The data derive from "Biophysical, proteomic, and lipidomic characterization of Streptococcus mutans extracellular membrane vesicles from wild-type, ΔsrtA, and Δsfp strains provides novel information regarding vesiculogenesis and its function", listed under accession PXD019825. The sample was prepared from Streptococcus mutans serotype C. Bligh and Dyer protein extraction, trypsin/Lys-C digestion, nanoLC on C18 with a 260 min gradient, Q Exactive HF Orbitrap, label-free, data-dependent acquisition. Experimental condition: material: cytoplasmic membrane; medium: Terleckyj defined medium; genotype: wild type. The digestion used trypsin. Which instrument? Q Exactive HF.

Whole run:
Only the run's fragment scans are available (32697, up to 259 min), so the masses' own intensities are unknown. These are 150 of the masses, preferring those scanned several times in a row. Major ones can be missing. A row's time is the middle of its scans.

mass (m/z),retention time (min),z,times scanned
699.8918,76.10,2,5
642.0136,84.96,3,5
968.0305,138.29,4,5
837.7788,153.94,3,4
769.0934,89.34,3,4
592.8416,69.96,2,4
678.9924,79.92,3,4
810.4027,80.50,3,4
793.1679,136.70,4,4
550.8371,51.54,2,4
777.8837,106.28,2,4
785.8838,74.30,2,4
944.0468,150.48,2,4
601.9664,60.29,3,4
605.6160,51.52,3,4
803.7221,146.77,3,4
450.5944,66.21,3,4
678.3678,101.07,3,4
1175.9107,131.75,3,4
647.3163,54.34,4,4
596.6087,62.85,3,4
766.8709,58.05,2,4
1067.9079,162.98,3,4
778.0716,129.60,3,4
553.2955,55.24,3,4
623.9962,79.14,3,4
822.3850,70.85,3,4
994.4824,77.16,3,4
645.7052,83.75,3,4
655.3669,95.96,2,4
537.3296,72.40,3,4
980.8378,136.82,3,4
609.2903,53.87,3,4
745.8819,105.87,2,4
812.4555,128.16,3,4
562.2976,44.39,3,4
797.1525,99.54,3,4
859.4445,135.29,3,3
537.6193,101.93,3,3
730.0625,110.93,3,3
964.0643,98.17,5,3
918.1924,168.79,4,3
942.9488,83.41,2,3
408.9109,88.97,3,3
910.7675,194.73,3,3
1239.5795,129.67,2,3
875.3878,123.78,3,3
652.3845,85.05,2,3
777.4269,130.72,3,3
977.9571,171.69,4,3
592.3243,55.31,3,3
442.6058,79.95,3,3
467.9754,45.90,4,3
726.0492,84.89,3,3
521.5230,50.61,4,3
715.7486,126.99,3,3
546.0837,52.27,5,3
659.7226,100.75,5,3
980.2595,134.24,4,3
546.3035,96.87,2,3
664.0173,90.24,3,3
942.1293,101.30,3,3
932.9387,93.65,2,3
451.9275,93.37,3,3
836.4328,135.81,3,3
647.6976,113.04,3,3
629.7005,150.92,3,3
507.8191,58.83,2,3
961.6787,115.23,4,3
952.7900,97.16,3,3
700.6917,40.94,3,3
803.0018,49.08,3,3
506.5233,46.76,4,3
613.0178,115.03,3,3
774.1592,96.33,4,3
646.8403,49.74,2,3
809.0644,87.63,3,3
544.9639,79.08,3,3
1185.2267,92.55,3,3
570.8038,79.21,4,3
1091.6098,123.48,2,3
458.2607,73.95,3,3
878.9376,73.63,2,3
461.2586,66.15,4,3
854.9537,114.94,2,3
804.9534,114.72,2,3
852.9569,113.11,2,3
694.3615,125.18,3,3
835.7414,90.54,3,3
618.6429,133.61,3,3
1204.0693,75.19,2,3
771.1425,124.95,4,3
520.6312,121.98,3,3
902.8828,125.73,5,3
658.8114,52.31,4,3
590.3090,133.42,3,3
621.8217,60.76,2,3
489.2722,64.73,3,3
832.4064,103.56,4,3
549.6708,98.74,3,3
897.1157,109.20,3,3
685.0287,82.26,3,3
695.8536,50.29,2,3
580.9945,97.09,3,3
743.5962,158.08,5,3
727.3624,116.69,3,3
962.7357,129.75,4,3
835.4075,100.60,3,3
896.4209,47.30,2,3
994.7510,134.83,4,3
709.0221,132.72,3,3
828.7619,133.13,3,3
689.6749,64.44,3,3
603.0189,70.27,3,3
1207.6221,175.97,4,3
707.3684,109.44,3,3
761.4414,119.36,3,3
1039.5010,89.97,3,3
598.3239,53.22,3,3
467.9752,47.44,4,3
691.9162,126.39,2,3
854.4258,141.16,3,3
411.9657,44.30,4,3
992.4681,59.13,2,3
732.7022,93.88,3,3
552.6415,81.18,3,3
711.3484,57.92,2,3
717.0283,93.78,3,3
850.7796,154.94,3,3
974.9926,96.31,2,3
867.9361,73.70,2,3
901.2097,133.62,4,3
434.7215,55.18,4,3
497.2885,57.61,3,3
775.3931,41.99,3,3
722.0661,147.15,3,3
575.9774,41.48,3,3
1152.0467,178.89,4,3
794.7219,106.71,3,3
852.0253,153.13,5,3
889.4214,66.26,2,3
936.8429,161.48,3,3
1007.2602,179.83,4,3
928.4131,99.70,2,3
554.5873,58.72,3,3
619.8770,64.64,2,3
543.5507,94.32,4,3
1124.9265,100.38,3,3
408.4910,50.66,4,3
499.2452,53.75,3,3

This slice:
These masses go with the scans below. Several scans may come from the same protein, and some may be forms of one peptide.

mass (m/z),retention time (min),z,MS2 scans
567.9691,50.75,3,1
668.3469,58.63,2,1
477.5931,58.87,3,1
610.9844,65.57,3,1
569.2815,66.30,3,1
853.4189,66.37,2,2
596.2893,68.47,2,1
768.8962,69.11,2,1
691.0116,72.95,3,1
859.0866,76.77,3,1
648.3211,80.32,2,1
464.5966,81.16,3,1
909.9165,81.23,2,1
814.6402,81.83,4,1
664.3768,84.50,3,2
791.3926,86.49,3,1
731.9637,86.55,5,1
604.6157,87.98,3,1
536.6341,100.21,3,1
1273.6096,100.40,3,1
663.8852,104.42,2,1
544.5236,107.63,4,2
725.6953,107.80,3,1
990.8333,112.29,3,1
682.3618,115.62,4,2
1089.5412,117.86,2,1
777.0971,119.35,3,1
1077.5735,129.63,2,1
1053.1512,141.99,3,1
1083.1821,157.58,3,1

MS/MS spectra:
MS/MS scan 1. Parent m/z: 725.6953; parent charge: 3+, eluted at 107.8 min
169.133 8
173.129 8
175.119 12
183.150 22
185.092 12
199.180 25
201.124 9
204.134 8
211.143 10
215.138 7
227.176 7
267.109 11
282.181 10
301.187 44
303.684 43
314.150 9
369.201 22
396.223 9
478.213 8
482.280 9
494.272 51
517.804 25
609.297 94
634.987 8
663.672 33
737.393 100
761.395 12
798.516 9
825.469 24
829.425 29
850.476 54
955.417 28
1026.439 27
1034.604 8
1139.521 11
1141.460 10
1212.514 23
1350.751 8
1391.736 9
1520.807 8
Annotated peaks: {"y_1": 175.119, "internal PS": 185.092, "internal LL-CO": 199.180, "internal LL": 227.176, "internal HE": 267.109, "y_6++": 369.201, "y_8++": 482.280, "y_4": 494.272, "y_9++": 517.804, "y_5": 609.297, "y_17+++": 663.672, "y_6": 737.393, "y_14++": 829.425, "y_7": 850.476, "b_9": 1026.439, "y_9": 1034.604, "b_10": 1141.460, "b_11": 1212.514, "y_12": 1391.736, "y_13": 1520.807}
Peptide call: ADPSFHEELDALLKDYVGR, probability 99%

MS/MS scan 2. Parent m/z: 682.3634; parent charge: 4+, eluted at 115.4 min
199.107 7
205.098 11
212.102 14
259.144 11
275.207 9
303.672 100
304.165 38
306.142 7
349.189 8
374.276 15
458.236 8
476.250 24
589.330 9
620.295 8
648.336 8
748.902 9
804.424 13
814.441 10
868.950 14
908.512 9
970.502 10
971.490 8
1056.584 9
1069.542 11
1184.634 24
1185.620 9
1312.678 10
Annotated peaks: {"internal PT": 199.107, "internal GF": 205.098, "b_3-H2O": 212.102, "y_2": 275.207, "internal GFV": 304.165, "internal TGF": 306.142, "y_3": 374.276, "b_5-H2O": 458.236, "b_5": 476.250, "b_6": 589.330, "y_10-NH3++": 648.336, "y_12++": 748.902, "y_13-H2O++": 804.424, "y_14-NH3++": 868.950, "y_7": 908.512, "y_15++": 970.502, "y_17++": 1069.542, "y_9": 1184.634, "y_10": 1312.678}
Peptide call: ATGFVIPTWQEALQEFYKQDVKK, probability 90%

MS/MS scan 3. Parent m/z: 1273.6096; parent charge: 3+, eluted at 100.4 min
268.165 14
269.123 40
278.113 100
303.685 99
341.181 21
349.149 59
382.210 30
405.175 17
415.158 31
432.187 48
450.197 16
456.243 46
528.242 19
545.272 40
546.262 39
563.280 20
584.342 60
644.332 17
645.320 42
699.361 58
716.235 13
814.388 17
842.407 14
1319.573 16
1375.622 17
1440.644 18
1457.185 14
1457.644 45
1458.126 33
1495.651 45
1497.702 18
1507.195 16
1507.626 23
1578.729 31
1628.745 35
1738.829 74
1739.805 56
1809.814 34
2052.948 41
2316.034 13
Annotated peaks: {"b_2": 278.113, "y_3-H2O": 341.181, "b_3": 349.149, "b_4-H2O": 432.187, "b_4": 450.197, "y_4": 456.243, "b_5-H2O": 545.272, "b_5-NH3": 546.262, "b_5": 563.280, "y_5": 584.342, "b_6-H2O": 644.332, "b_6-NH3": 645.320, "y_6": 699.361, "y_7": 814.388, "y_25++": 1440.644, "y_27++": 1578.729, "y_15": 1738.829, "y_18": 2052.948}
Peptide call: YNATLVYISTDYVFDGEKPVGQEWEVDDKPDPK at M+1, probability 90%

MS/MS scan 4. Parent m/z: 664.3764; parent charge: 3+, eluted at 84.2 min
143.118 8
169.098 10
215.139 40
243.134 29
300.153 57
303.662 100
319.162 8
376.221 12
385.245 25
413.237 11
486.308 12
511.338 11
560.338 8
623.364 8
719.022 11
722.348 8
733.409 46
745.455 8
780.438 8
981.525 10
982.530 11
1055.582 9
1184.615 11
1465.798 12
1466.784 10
Annotated peaks: {"internal PA": 169.098, "a_2": 215.139, "b_2": 243.134, "b_3": 300.153, "y_3": 376.221, "a_4": 385.245, "b_4": 413.237, "y_5": 560.338, "b_6": 623.364, "y_14++": 733.409, "y_10": 1055.582, "y_11": 1184.615, "y_14": 1465.798}
Peptide call: LEGIIPALESSHAIALTQK, probability 99%

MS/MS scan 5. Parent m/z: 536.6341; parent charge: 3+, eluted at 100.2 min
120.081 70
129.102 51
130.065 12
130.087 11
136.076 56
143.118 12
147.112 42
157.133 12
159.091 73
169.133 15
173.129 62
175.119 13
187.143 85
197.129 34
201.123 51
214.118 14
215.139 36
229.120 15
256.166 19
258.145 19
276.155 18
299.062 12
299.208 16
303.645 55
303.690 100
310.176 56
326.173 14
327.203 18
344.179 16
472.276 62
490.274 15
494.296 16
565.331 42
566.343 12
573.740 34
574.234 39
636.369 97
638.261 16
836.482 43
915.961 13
Annotated peaks: {"y_1-H2O": 129.102, "y_1-NH3": 130.087, "Y immonium": 136.076, "y_1": 147.112, "a_2": 187.143, "b_2-H2O": 197.129, "internal AAA": 214.118, "b_2": 215.139, "internal IAA": 256.166, "y_2": 310.176, "b_3-H2O": 326.173, "internal IAAA": 327.203, "b_3": 344.179, "y_4": 494.296, "y_5": 565.331, "y_6": 636.369, "y_8": 836.482}
Peptide call: TLEVESLSIAAAIYK, probability 99%

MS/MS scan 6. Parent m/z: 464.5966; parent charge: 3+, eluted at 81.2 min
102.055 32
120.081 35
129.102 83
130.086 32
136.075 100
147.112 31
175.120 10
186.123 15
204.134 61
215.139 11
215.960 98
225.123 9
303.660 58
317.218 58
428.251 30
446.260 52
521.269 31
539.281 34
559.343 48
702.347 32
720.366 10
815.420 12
Annotated peaks: {"a_1": 102.055, "y_1-H2O": 129.102, "y_1-NH3": 130.086, "Y immonium": 136.075, "y_1": 147.112, "y_2-H2O": 186.123, "y_2": 204.134, "y_3": 317.218, "y_4-H2O": 428.251, "y_4": 446.260, "b_5-H2O": 539.281, "y_5": 559.343, "b_6-H2O": 702.347}
Peptide call: EDLKAYIIELGK, probability 99%

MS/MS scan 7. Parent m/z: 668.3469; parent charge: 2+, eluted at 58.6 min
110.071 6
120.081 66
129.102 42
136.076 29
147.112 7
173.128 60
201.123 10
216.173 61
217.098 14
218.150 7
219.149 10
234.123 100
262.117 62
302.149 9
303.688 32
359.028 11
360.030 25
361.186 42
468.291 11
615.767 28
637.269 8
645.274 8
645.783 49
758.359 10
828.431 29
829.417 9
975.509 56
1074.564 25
Annotated peaks: {"H immonium": 110.071, "F immonium": 120.081, "y_1-H2O": 129.102, "y_1": 147.112, "y_2-NH3": 201.123, "y_2": 218.150, "a_2": 234.123, "b_2": 262.117, "b_3": 361.186, "y_4": 468.291, "y_7": 828.431, "y_8": 975.509, "y_9": 1074.564}
Peptide call: NFVFTMQHLAK, probability 99%

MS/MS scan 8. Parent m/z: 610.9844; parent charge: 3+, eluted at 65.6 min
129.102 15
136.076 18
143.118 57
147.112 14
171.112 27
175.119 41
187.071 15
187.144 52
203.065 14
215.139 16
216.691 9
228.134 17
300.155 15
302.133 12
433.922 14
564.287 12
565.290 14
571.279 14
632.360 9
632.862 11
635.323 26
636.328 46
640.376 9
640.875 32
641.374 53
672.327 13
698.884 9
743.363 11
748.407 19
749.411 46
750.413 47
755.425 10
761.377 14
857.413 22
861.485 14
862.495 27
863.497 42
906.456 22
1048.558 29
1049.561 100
Annotated peaks: {"y_1-H2O": 129.102, "Y immonium": 136.076, "y_1": 147.112, "a_2": 187.144, "b_2": 215.139, "b_6-H2O": 641.374, "y_13-H2O++": 743.363, "y_8": 906.456}
Peptide call: TIIMVTHEPEIADYAK, probability 60%; alternatively something unlisted, probability 40%

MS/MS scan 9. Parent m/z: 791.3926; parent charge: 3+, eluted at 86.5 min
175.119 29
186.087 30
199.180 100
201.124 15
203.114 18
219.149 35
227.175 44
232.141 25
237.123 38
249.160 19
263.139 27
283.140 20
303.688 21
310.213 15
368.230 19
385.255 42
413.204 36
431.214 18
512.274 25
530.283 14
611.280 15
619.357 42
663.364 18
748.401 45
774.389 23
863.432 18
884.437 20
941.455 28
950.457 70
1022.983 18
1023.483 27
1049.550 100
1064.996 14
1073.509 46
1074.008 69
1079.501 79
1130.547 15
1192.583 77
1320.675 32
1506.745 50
Annotated peaks: {"y_1": 175.119, "a_2": 199.180, "b_2": 227.175, "b_3-H2O": 310.213, "y_3-NH3": 368.230, "y_3": 385.255, "y_5": 619.357, "y_6": 748.401, "y_7": 863.432, "y_15++": 884.437, "y_16++": 941.455, "y_8": 950.457, "y_17++": 1022.983, "y_17++ 13C": 1023.483, "y_18-NH3++": 1064.996, "y_18++": 1073.509, "y_18++ 13C": 1074.008, "y_9": 1079.501, "y_10": 1192.583, "y_11": 1320.675, "y_13": 1506.745}
Peptide call: ILTYNNFGEKLESDESFPIR, probability 90%

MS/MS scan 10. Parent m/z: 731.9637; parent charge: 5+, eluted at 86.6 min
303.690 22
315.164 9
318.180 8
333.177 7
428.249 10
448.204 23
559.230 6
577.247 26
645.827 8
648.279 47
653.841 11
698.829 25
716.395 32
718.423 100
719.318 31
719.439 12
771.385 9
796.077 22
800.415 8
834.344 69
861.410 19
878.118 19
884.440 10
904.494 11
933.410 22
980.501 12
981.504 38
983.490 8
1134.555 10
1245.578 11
Annotated peaks: {"y_3-H2O": 315.164, "y_3": 333.177, "b_4": 428.249, "y_4": 448.204, "y_5-H2O": 559.230, "y_5": 577.247, "y_6": 648.279, "y_7": 719.318, "b_7": 771.385, "y_8": 834.344, "y_9": 933.410}
Peptide call: AEKVDEVFLQVKPSLVYHC(cam)AAYTAVDAAEDEGK at M+3, probability 85%; alternatively something unlisted, probability 15%

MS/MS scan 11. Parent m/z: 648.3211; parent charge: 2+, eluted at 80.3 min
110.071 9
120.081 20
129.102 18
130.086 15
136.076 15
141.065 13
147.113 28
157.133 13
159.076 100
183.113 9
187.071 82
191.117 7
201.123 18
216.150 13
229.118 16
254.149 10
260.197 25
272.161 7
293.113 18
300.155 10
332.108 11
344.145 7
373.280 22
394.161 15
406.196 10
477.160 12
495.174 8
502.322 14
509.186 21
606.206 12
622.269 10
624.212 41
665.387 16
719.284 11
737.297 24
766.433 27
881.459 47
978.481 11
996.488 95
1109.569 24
Annotated peaks: {"y_1-H2O": 129.102, "y_1-NH3": 130.086, "Y immonium": 136.076, "y_1": 147.113, "a_2": 159.076, "b_2": 187.071, "internal LD-CO": 201.123, "internal LD": 229.118, "y_2": 260.197, "a_3": 272.161, "internal YE": 293.113, "b_3": 300.155, "internal DDT": 332.108, "internal LDD": 344.145, "y_3": 373.280, "internal TYE": 394.161, "internal YEI": 406.196, "internal DDTY": 495.174, "y_4": 502.322, "internal DTYE": 509.186, "y_5": 665.387, "y_6": 766.433, "y_7": 881.459, "y_8-H2O": 978.481, "y_8": 996.488, "y_9": 1109.569}
Peptide call: DALDDTYEIIK, probability 99%

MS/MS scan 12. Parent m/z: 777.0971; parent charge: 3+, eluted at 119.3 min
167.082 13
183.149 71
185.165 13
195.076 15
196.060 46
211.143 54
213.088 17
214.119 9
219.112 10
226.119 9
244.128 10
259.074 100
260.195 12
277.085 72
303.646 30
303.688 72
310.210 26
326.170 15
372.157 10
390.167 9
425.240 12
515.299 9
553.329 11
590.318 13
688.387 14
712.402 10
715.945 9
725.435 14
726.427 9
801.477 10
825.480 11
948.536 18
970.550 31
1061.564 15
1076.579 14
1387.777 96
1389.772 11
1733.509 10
Annotated peaks: {"internal LP-CO": 183.149, "internal LP": 211.143, "b_2-CH4SO": 213.088, "internal DK": 244.128, "b_2-H2O": 259.074, "y_2": 260.195, "b_2": 277.085, "internal PIV": 310.210, "b_3-CH4SO": 326.170, "b_3-H2O": 372.157, "b_3": 390.167, "internal PIVD": 425.240, "internal PIVDK": 553.329, "y_6": 688.387, "y_7": 801.477, "y_8": 948.536, "y_17++": 970.550, "y_9": 1076.579, "y_12": 1387.777}
Peptide call: EM(ox)LPIVDKPTIQFIVEEALK, probability 90%

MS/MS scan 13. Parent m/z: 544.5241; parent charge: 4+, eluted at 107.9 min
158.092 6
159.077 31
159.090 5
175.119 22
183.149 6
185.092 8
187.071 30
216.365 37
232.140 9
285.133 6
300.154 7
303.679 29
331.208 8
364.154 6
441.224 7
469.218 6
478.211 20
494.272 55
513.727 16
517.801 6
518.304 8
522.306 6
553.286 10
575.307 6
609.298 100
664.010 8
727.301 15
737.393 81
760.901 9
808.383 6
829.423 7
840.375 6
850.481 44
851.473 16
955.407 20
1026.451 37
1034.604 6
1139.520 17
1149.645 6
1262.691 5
The same neutral mass as scan 1, at another charge and at about the same time. Shared peaks include that scan's y_1, y_4, y_5, y_6, y_7, y_9, y_9++ and y_14++.
Annotated peaks: {"y_1-NH3": 158.092, "a_2": 159.077, "y_1": 175.119, "internal PS": 185.092, "b_2": 187.071, "y_2": 232.140, "internal FH": 285.133, "internal LDA": 300.154, "y_3": 331.208, "internal PSFH": 469.218, "y_4": 494.272, "b_9++": 513.727, "y_9++": 517.801, "y_14+++": 553.286, "y_10++": 575.307, "y_5": 609.298, "internal PSFHEE": 727.301, "y_6": 737.393, "y_13++": 760.901, "y_14++": 829.423, "y_7": 850.481, "b_9": 1026.451, "y_9": 1034.604, "y_11": 1262.691}
Peptide call: ADPSFHEELDALLKDYVGR, probability 99%

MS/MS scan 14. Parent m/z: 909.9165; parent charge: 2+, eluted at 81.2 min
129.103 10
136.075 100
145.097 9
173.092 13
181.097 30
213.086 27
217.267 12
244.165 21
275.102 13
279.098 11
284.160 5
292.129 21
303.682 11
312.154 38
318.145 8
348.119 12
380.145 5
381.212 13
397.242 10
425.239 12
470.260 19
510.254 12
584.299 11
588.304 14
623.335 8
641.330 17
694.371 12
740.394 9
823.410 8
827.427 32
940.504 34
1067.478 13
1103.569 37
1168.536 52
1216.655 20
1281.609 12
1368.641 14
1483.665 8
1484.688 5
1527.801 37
Annotated peaks: {"y_1-H2O": 129.103, "Y immonium": 136.075, "a_2": 145.097, "b_2": 173.092, "b_3-H2O": 318.145, "internal TYD": 380.145, "y_3": 381.212, "y_4": 510.254, "y_5": 623.335, "y_6": 694.371, "y_7": 823.410, "y_9": 1067.478, "y_10": 1168.536, "y_11": 1281.609, "y_12": 1368.641, "y_13": 1483.665}
Peptide call: ATYDSITDEEALESFK, probability 99%
Likely interfering peptide: YQPDVLYLSVGNPEPK/2 at m/z 909.97, with y_2 244.165, b_2 292.129, y_4 470.260, y_5 584.299, y_9 940.504, y_10 1103.569, y_11 1216.655, y_14 1527.801

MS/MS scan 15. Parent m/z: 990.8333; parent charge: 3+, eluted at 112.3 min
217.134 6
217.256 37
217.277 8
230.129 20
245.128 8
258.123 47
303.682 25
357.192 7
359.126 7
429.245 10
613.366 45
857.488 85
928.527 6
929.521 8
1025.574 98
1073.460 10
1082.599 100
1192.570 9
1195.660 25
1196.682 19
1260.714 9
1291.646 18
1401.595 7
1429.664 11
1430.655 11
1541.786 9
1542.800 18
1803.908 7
Annotated peaks: {"internal PF-CO": 217.134, "a_2": 230.129, "internal PF": 245.128, "b_2": 258.123, "b_3": 357.192, "y_7++": 429.245, "y_5": 613.366, "y_7": 857.488, "y_8": 928.527, "y_9": 1025.574, "y_10": 1082.599, "b_12": 1429.664, "b_12 13C": 1430.655}
Peptide call: AWVTNIEDTHYVMGSALGPAPFPEIVR, probability 90%

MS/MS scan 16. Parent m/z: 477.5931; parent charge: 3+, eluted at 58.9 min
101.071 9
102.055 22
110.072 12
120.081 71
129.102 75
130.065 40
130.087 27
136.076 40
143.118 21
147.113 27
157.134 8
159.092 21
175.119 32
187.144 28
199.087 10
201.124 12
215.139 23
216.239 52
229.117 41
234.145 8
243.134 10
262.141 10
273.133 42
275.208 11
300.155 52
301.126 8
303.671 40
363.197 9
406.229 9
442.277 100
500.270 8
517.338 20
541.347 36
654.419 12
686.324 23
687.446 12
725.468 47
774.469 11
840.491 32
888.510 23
Annotated peaks: {"E immonium": 102.055, "y_1-H2O": 129.102, "y_1-NH3": 130.087, "y_1": 147.113, "W immonium": 159.092, "a_2": 273.133, "y_2": 275.208, "b_2": 301.126, "y_9-H2O++": 500.270, "y_4": 517.338, "y_6": 687.446, "y_7": 774.469, "y_8": 888.510}
Peptide call: NWLENSGLELKK, probability 99%

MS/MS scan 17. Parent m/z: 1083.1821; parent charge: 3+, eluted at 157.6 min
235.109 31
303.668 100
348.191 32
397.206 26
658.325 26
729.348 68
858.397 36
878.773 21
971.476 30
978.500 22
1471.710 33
Annotated peaks: {"b_2": 235.109, "b_3": 348.191, "y_3": 397.206, "y_5": 658.325, "y_6": 729.348, "y_7": 858.397, "y_8": 971.476, "y_12": 1471.710}
Peptide call: AYIVTNDYYPGENYINC(cam)LLLEAFNYSK, probability 90%

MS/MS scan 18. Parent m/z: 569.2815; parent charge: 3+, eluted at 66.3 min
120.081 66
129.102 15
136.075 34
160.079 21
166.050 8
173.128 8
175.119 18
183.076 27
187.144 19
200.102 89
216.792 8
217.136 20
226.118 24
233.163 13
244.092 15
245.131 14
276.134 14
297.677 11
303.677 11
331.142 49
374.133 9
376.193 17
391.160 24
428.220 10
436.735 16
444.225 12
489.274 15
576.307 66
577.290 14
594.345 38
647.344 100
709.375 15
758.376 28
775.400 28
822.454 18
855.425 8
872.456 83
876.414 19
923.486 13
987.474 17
Annotated peaks: {"F immonium": 120.081, "y_1": 175.119, "b_2-NH3": 183.076, "b_2": 200.102, "internal MI-CO": 217.136, "internal PQ": 226.118, "internal QD": 244.092, "internal MI": 245.131, "internal FQ": 276.134, "b_3": 331.142, "y_3": 376.193, "internal FQD": 391.160, "y_8-NH3++": 428.220, "y_8++": 436.735, "b_4": 444.225, "y_4": 489.274, "y_5": 576.307, "y_6": 647.344, "y_7-NH3": 758.376, "y_7": 775.400, "y_8-NH3": 855.425, "y_8": 872.456, "y_9": 987.474}
Peptide call: AQMIFQDPQASLNSR, probability 99%

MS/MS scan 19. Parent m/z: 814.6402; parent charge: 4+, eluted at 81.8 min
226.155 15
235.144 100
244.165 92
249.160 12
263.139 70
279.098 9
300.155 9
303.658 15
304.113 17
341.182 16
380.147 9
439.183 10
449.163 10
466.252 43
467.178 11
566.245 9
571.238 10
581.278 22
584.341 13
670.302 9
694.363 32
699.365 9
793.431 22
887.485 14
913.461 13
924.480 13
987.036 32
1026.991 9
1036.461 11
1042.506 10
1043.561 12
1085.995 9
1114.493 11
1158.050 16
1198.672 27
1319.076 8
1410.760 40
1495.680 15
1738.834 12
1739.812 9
Annotated peaks: {"y_2-H2O": 226.155, "a_2": 235.144, "y_2": 244.165, "b_2": 263.139, "internal DY": 279.098, "internal STD": 304.113, "y_3-H2O": 341.182, "internal TDY": 380.147, "internal FDGE": 449.163, "internal STDY": 467.178, "y_5": 584.341, "y_11-H2O++": 670.302, "y_6": 699.365, "y_8": 913.461, "y_18++": 1026.991, "y_9": 1042.506, "y_20++": 1158.050, "y_15": 1738.834}
Peptide call: VYISTDYVFDGEKPVGQEWEVDDKPDPK, probability 90%

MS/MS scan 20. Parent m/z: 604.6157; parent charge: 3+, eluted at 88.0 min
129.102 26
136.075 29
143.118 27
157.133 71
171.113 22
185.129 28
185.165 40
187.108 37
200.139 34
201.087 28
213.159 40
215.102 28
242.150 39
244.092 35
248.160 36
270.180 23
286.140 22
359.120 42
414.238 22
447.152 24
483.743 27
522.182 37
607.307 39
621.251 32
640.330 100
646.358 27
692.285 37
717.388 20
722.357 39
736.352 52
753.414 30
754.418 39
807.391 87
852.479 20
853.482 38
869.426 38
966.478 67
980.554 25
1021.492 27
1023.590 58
Annotated peaks: {"y_1-H2O": 129.102, "Y immonium": 136.075, "b_2": 244.092, "y_2": 248.160, "internal VAV": 270.180, "internal AVD": 286.140, "b_3": 359.120, "internal AEMD": 447.152, "b_4": 522.182, "y_5": 607.307, "b_5": 621.251, "b_6": 692.285, "y_6": 736.352, "y_7": 807.391, "y_9": 1021.492}
Peptide call: NEDYVAVDVAEMDITK, probability 99%

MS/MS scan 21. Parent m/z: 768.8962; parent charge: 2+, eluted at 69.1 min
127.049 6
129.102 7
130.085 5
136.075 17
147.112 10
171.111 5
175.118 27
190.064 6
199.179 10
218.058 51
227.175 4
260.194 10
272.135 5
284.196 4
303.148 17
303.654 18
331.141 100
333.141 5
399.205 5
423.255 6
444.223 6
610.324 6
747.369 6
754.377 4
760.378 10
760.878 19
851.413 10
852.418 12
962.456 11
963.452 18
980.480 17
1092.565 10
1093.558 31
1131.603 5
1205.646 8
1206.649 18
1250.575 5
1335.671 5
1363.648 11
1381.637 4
Annotated peaks: {"y_1-H2O": 129.102, "y_1-NH3": 130.085, "Y immonium": 136.075, "y_1": 147.112, "internal GL": 171.111, "a_2": 190.064, "internal LL-CO": 199.179, "b_2": 218.058, "internal LL": 227.175, "y_2": 260.194, "internal GLL": 284.196, "a_3": 303.148, "b_3": 331.141, "y_3": 423.255, "b_4": 444.223, "y_7": 851.413, "y_7 13C": 852.418, "y_8-NH3": 962.456, "y_8-NH3 13C": 963.452, "y_9": 1092.565, "y_10": 1205.646, "y_10 13C": 1206.649}
Peptide call: C(cam)GLLLQNQDAYLK at M+1, probability 90%

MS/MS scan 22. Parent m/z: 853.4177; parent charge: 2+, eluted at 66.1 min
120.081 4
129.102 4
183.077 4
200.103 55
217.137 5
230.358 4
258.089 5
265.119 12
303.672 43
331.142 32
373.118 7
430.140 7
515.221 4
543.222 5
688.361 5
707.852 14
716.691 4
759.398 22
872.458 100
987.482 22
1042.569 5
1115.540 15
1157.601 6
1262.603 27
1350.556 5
The same neutral mass as scan 18, in a different charge state and at about the same time. The peaks in common include that scan's b_2, b_3, y_8 and y_9.
Annotated peaks: {"F immonium": 120.081, "b_2-NH3": 183.077, "b_2": 200.103, "b_3": 331.142, "y_12++": 688.361, "y_8": 872.458, "y_9": 987.482, "y_10": 1115.540, "y_11": 1262.603}
Peptide call: AQMIFQDPQASLNSR, probability 90%

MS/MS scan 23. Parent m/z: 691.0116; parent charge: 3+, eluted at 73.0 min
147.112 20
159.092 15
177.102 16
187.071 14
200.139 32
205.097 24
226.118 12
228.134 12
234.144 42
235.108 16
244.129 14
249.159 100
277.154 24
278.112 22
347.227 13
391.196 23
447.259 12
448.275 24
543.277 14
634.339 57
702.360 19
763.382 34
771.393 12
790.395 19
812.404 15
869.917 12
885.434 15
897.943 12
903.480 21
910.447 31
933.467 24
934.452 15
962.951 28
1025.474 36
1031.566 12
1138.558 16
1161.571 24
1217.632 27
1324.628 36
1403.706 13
Annotated peaks: {"y_1": 147.112, "internal GE": 187.071, "internal NI-CO": 200.139, "internal NI": 228.134, "y_2": 234.144, "internal DK": 244.129, "a_2": 249.159, "b_2": 277.154, "internal YN": 278.112, "y_3": 347.227, "b_3": 391.196, "y_4": 448.275, "y_6": 634.339, "y_7": 763.382, "y_16++": 897.943, "y_8": 910.447, "b_8": 933.467, "b_17++": 962.951, "y_9": 1025.474, "y_10": 1138.558, "b_10": 1161.571, "y_12": 1324.628}
Peptide call: LYNIDKGEIDFEGETISK, probability 99%
Likely interfering peptide: FGEDGYWGEKLDVEASAAK/3 at m/z 691.32, with b_2 205.097, y_8 790.395, y_9 903.480, y_10 1031.566, y_12 1217.632, y_13 1403.706

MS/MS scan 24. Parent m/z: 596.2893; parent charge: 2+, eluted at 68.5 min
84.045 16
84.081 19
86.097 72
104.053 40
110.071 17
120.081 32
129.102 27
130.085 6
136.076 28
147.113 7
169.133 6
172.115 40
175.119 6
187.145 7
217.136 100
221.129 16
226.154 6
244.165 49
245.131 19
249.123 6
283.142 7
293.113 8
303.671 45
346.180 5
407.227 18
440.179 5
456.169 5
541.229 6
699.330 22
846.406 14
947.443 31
Annotated peaks: {"E-H2O immonium": 84.045, "K-NH3 immonium": 84.081, "L/I immonium": 86.097, "M immonium": 104.053, "F immonium": 120.081, "y_1-H2O": 129.102, "y_1-NH3": 130.085, "Y immonium": 136.076, "y_1": 147.113, "a_2": 217.136, "internal TF-CO": 221.129, "y_2-H2O": 226.154, "y_2": 244.165, "b_2": 245.131, "internal TF": 249.123, "internal YE": 293.113, "b_3": 346.180, "y_3": 407.227, "internal FYE": 440.179, "internal TFYE": 541.229, "y_5": 699.330, "y_6": 846.406, "y_7": 947.443}
Peptide call: MLTFYEYPK, probability 99%

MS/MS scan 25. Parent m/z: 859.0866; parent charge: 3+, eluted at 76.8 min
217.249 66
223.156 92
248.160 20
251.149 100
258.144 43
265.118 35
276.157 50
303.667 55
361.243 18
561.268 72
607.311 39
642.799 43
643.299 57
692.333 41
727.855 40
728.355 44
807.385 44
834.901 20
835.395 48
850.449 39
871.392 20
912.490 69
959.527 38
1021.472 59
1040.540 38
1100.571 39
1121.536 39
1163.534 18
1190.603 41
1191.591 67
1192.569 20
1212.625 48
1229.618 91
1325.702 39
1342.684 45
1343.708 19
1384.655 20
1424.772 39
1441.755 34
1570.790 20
Annotated peaks: {"a_2": 223.156, "y_2": 248.160, "b_2": 251.149, "y_3": 361.243, "b_9++": 561.268, "b_5": 607.311, "b_10++": 642.799, "b_10++ 13C": 643.299, "b_11++": 692.333, "b_12++": 727.855, "b_12++ 13C": 728.355, "y_7": 807.385, "b_14++": 834.901, "b_14++ 13C": 835.395, "y_9": 1021.472, "b_9": 1121.536, "y_11": 1191.591}
Peptide call: HLLNERNEDYVAVDVAEMDITK at M+1, probability 90%

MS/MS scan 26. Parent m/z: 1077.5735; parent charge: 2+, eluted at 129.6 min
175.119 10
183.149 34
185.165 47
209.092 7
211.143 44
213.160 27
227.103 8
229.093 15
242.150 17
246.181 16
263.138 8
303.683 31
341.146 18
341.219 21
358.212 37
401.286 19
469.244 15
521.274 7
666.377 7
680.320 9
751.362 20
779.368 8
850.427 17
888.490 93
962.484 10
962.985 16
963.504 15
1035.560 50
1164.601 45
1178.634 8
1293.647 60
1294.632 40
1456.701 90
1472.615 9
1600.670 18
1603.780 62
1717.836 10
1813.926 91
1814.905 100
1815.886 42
Annotated peaks: {"y_1": 175.119, "internal PL-CO": 183.149, "a_2": 185.165, "internal PL": 211.143, "b_2": 213.160, "internal IQ": 242.150, "b_3": 341.219, "internal PLF": 358.212, "y_3": 401.286, "internal PLFY": 521.274, "y_13-NH3++": 850.427, "y_7": 888.490, "y_15-H2O++": 962.484, "y_15-NH3++": 962.985, "y_8": 1035.560, "y_9": 1164.601, "y_10": 1293.647, "y_11": 1456.701, "y_12": 1603.780, "y_14": 1813.926}
Peptide call: VIQPLFYEEFPNFELIR, probability 90%

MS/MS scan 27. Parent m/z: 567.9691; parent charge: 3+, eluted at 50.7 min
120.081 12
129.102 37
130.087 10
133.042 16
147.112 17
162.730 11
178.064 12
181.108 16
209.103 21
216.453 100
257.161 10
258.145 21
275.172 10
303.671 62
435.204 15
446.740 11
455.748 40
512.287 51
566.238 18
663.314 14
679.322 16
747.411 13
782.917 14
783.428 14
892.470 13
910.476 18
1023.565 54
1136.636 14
Annotated peaks: {"F immonium": 120.081, "y_1-H2O": 129.102, "y_1-NH3": 130.087, "C(cam) immonium": 133.042, "y_1": 147.112, "a_2": 181.108, "b_2": 209.103, "y_2-H2O": 257.161, "y_2-NH3": 258.145, "y_2": 275.172, "y_3": 435.204, "b_8-H2O++": 446.740, "b_8++": 455.748, "b_9++": 512.287, "y_4": 566.238, "y_5": 679.322, "y_12++": 747.411, "y_13++": 782.917, "b_8-H2O": 892.470, "b_8": 910.476, "b_9": 1023.565, "b_10": 1136.636}
Peptide call: HALRPFSTIIMC(cam)QK, probability 99%

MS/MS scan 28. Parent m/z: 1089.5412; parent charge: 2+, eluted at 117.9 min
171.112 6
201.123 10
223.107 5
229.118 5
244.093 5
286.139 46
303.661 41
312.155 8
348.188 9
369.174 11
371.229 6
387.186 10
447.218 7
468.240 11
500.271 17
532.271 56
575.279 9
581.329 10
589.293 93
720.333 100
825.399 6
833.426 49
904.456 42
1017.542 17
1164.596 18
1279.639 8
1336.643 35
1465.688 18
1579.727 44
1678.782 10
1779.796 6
Annotated peaks: {"b_2": 171.112, "internal TV": 201.123, "internal ID": 229.118, "internal NE": 244.093, "b_3": 286.139, "y_4": 348.188, "b_5": 500.271, "y_6": 532.271, "b_6-H2O": 581.329, "y_7": 589.293, "y_8": 720.333, "b_8-NH3": 825.399, "y_9": 833.426, "y_10": 904.456, "y_11": 1017.542, "y_12": 1164.596, "y_13": 1279.639, "y_14": 1336.643, "y_15": 1465.688, "y_16": 1579.727, "y_17": 1678.782}
Peptide call: GIDLTVNEGDFLAIMGPSGSGK, probability 99%

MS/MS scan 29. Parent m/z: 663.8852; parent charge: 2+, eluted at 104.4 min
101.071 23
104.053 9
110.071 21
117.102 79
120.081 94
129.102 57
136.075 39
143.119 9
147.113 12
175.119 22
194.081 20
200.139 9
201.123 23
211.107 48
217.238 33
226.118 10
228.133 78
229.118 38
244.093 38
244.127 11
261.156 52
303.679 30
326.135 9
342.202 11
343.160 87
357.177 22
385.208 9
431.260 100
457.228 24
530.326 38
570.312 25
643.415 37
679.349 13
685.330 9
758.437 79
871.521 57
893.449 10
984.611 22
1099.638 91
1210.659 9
Annotated peaks: {"Q immonium": 101.071, "y_1-H2O": 129.102, "y_1": 147.113, "a_2": 200.139, "internal DL-CO": 201.123, "b_2-NH3": 211.107, "b_2": 228.133, "internal DL": 229.118, "internal QD": 244.093, "y_2-NH3": 244.127, "y_2": 261.156, "b_3-NH3": 326.135, "internal DLL": 342.202, "b_3": 343.160, "internal QDL": 357.177, "internal DLVG": 385.208, "y_4": 431.260, "internal DLLD": 457.228, "y_5": 530.326, "y_6": 643.415, "y_7": 758.437, "y_8": 871.521, "y_9": 984.611, "y_10": 1099.638, "y_11-NH3": 1210.659}
Peptide call: VQDLLDLVGLNK, probability 99%

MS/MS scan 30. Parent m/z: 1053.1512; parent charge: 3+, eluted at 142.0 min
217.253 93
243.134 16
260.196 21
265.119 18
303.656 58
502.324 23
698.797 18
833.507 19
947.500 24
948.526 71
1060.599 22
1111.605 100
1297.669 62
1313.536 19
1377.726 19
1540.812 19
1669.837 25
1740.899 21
Annotated peaks: {"internal LE": 243.134, "y_2": 260.196, "a_2": 265.119, "y_4": 502.324, "b_12-H2O++": 698.797, "y_7": 833.507, "y_8": 948.526, "y_9": 1111.605, "y_10": 1297.669, "b_11": 1313.536}
Peptide call: EYGYYHLSNDATEDTTWYDFALEILK, probability 90%

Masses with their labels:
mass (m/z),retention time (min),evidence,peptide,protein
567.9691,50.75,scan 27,HALRPFSTIIMC(cam)QK,DUF4071 domain-containing protein (Q8DV93)
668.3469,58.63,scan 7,NFVFTMQHLAK,rmlD
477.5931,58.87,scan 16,NWLENSGLELKK,Arsenate reductase family protein (A0AAX1K2Y7)
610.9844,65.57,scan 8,TIIMVTHEPEIADYAK (uncertain),"ABC transporter ATP-binding protein (A0AAX1K4E5), if the peptide is right"
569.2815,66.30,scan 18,AQMIFQDPQASLNSR,oppF
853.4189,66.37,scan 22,AQMIFQDPQASLNSR,oppF
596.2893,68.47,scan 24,MLTFYEYPK,Arsenate reductase family protein (A0AAX1K2Y7)
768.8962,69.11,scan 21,C(cam)GLLLQNQDAYLK at M+1,radA
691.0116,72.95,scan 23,LYNIDKGEIDFEGETISK,oppF
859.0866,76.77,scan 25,HLLNERNEDYVAVDVAEMDITK at M+1,rmlD
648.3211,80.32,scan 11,DALDDTYEIIK,Deoxyribonuclease (Q8DVW9)
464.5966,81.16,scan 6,EDLKAYIIELGK,gluA
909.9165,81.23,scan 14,ATYDSITDEEALESFK,trpB
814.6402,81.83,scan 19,VYISTDYVFDGEKPVGQEWEVDDKPDPK,rmlD
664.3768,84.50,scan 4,LEGIIPALESSHAIALTQK,trpB
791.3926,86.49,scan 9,ILTYNNFGEKLESDESFPIR,DUF4071 domain-containing protein (Q8DV93)
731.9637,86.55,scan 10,AEKVDEVFLQVKPSLVYHC(cam)AAYTAVDAAEDEGK at M+3,rmlD
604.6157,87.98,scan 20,NEDYVAVDVAEMDITK,rmlD
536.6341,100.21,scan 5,TLEVESLSIAAAIYK,DUF4071 domain-containing protein (Q8DV93)
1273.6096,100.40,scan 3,YNATLVYISTDYVFDGEKPVGQEWEVDDKPDPK at M+1,rmlD
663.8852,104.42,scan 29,VQDLLDLVGLNK,oppF
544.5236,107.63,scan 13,ADPSFHEELDALLKDYVGR,trpB
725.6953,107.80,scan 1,ADPSFHEELDALLKDYVGR,trpB
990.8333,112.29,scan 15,AWVTNIEDTHYVMGSALGPAPFPEIVR,trpB
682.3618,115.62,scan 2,ATGFVIPTWQEALQEFYKQDVKK,rmlD
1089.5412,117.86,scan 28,GIDLTVNEGDFLAIMGPSGSGK,ABC transporter ATP-binding protein (A0AAX1K4E5)
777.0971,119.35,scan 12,EM(ox)LPIVDKPTIQFIVEEALK,gluA
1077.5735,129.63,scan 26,VIQPLFYEEFPNFELIR,DUF4071 domain-containing protein (Q8DV93)
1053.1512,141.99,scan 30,EYGYYHLSNDATEDTTWYDFALEILK,rmlD
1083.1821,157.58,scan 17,AYIVTNDYYPGENYINC(cam)LLLEAFNYSK,DUF4071 domain-containing protein (Q8DV93)

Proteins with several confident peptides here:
- Scans 1, 4, 13, 14 and 15: 4 peptides of Tryptophan synthase beta chain (trpB, Q8DVF3). These scans cover residues 40-58, 180-206, 327-342 and 347-365 of its 403 residues.
- Scans 2, 3, 7, 10, 19, 20, 25 and 30: 8 peptides of dTDP-4-dehydrorhamnose reductase (rmlD, O33664). These scans cover residues 17-71, 92-124, 160-170, 204-229 and 262-284 of its 284 residues.
- Scans 5, 9, 17, 26 and 27: 5 peptides of DUF4071 domain-containing protein (SMU_606, Q8DV93). These scans cover residues 34-50, 93-106, 120-139, 264-278 and 300-326 of its 415 residues.
- Scans 6 and 12: 2 peptides of UTP--glucose-1-phosphate uridylyltransferase (gluA, O66123). These scans cover residues 30-49 and 283-294 of its 306 residues.
- Scans 16 and 24: 2 peptides of Arsenate reductase family protein (IGS65_000510, A0AAX1K2Y7). These scans cover residues 1-9 and 44-55 of its 117 residues.
- Scans 18, 22, 23 and 29: 3 peptides of Oligopeptide transport ATP-binding protein OppF (oppF, P72479). These scans cover residues 62-79, 92-106 and 133-144 of its 308 residues.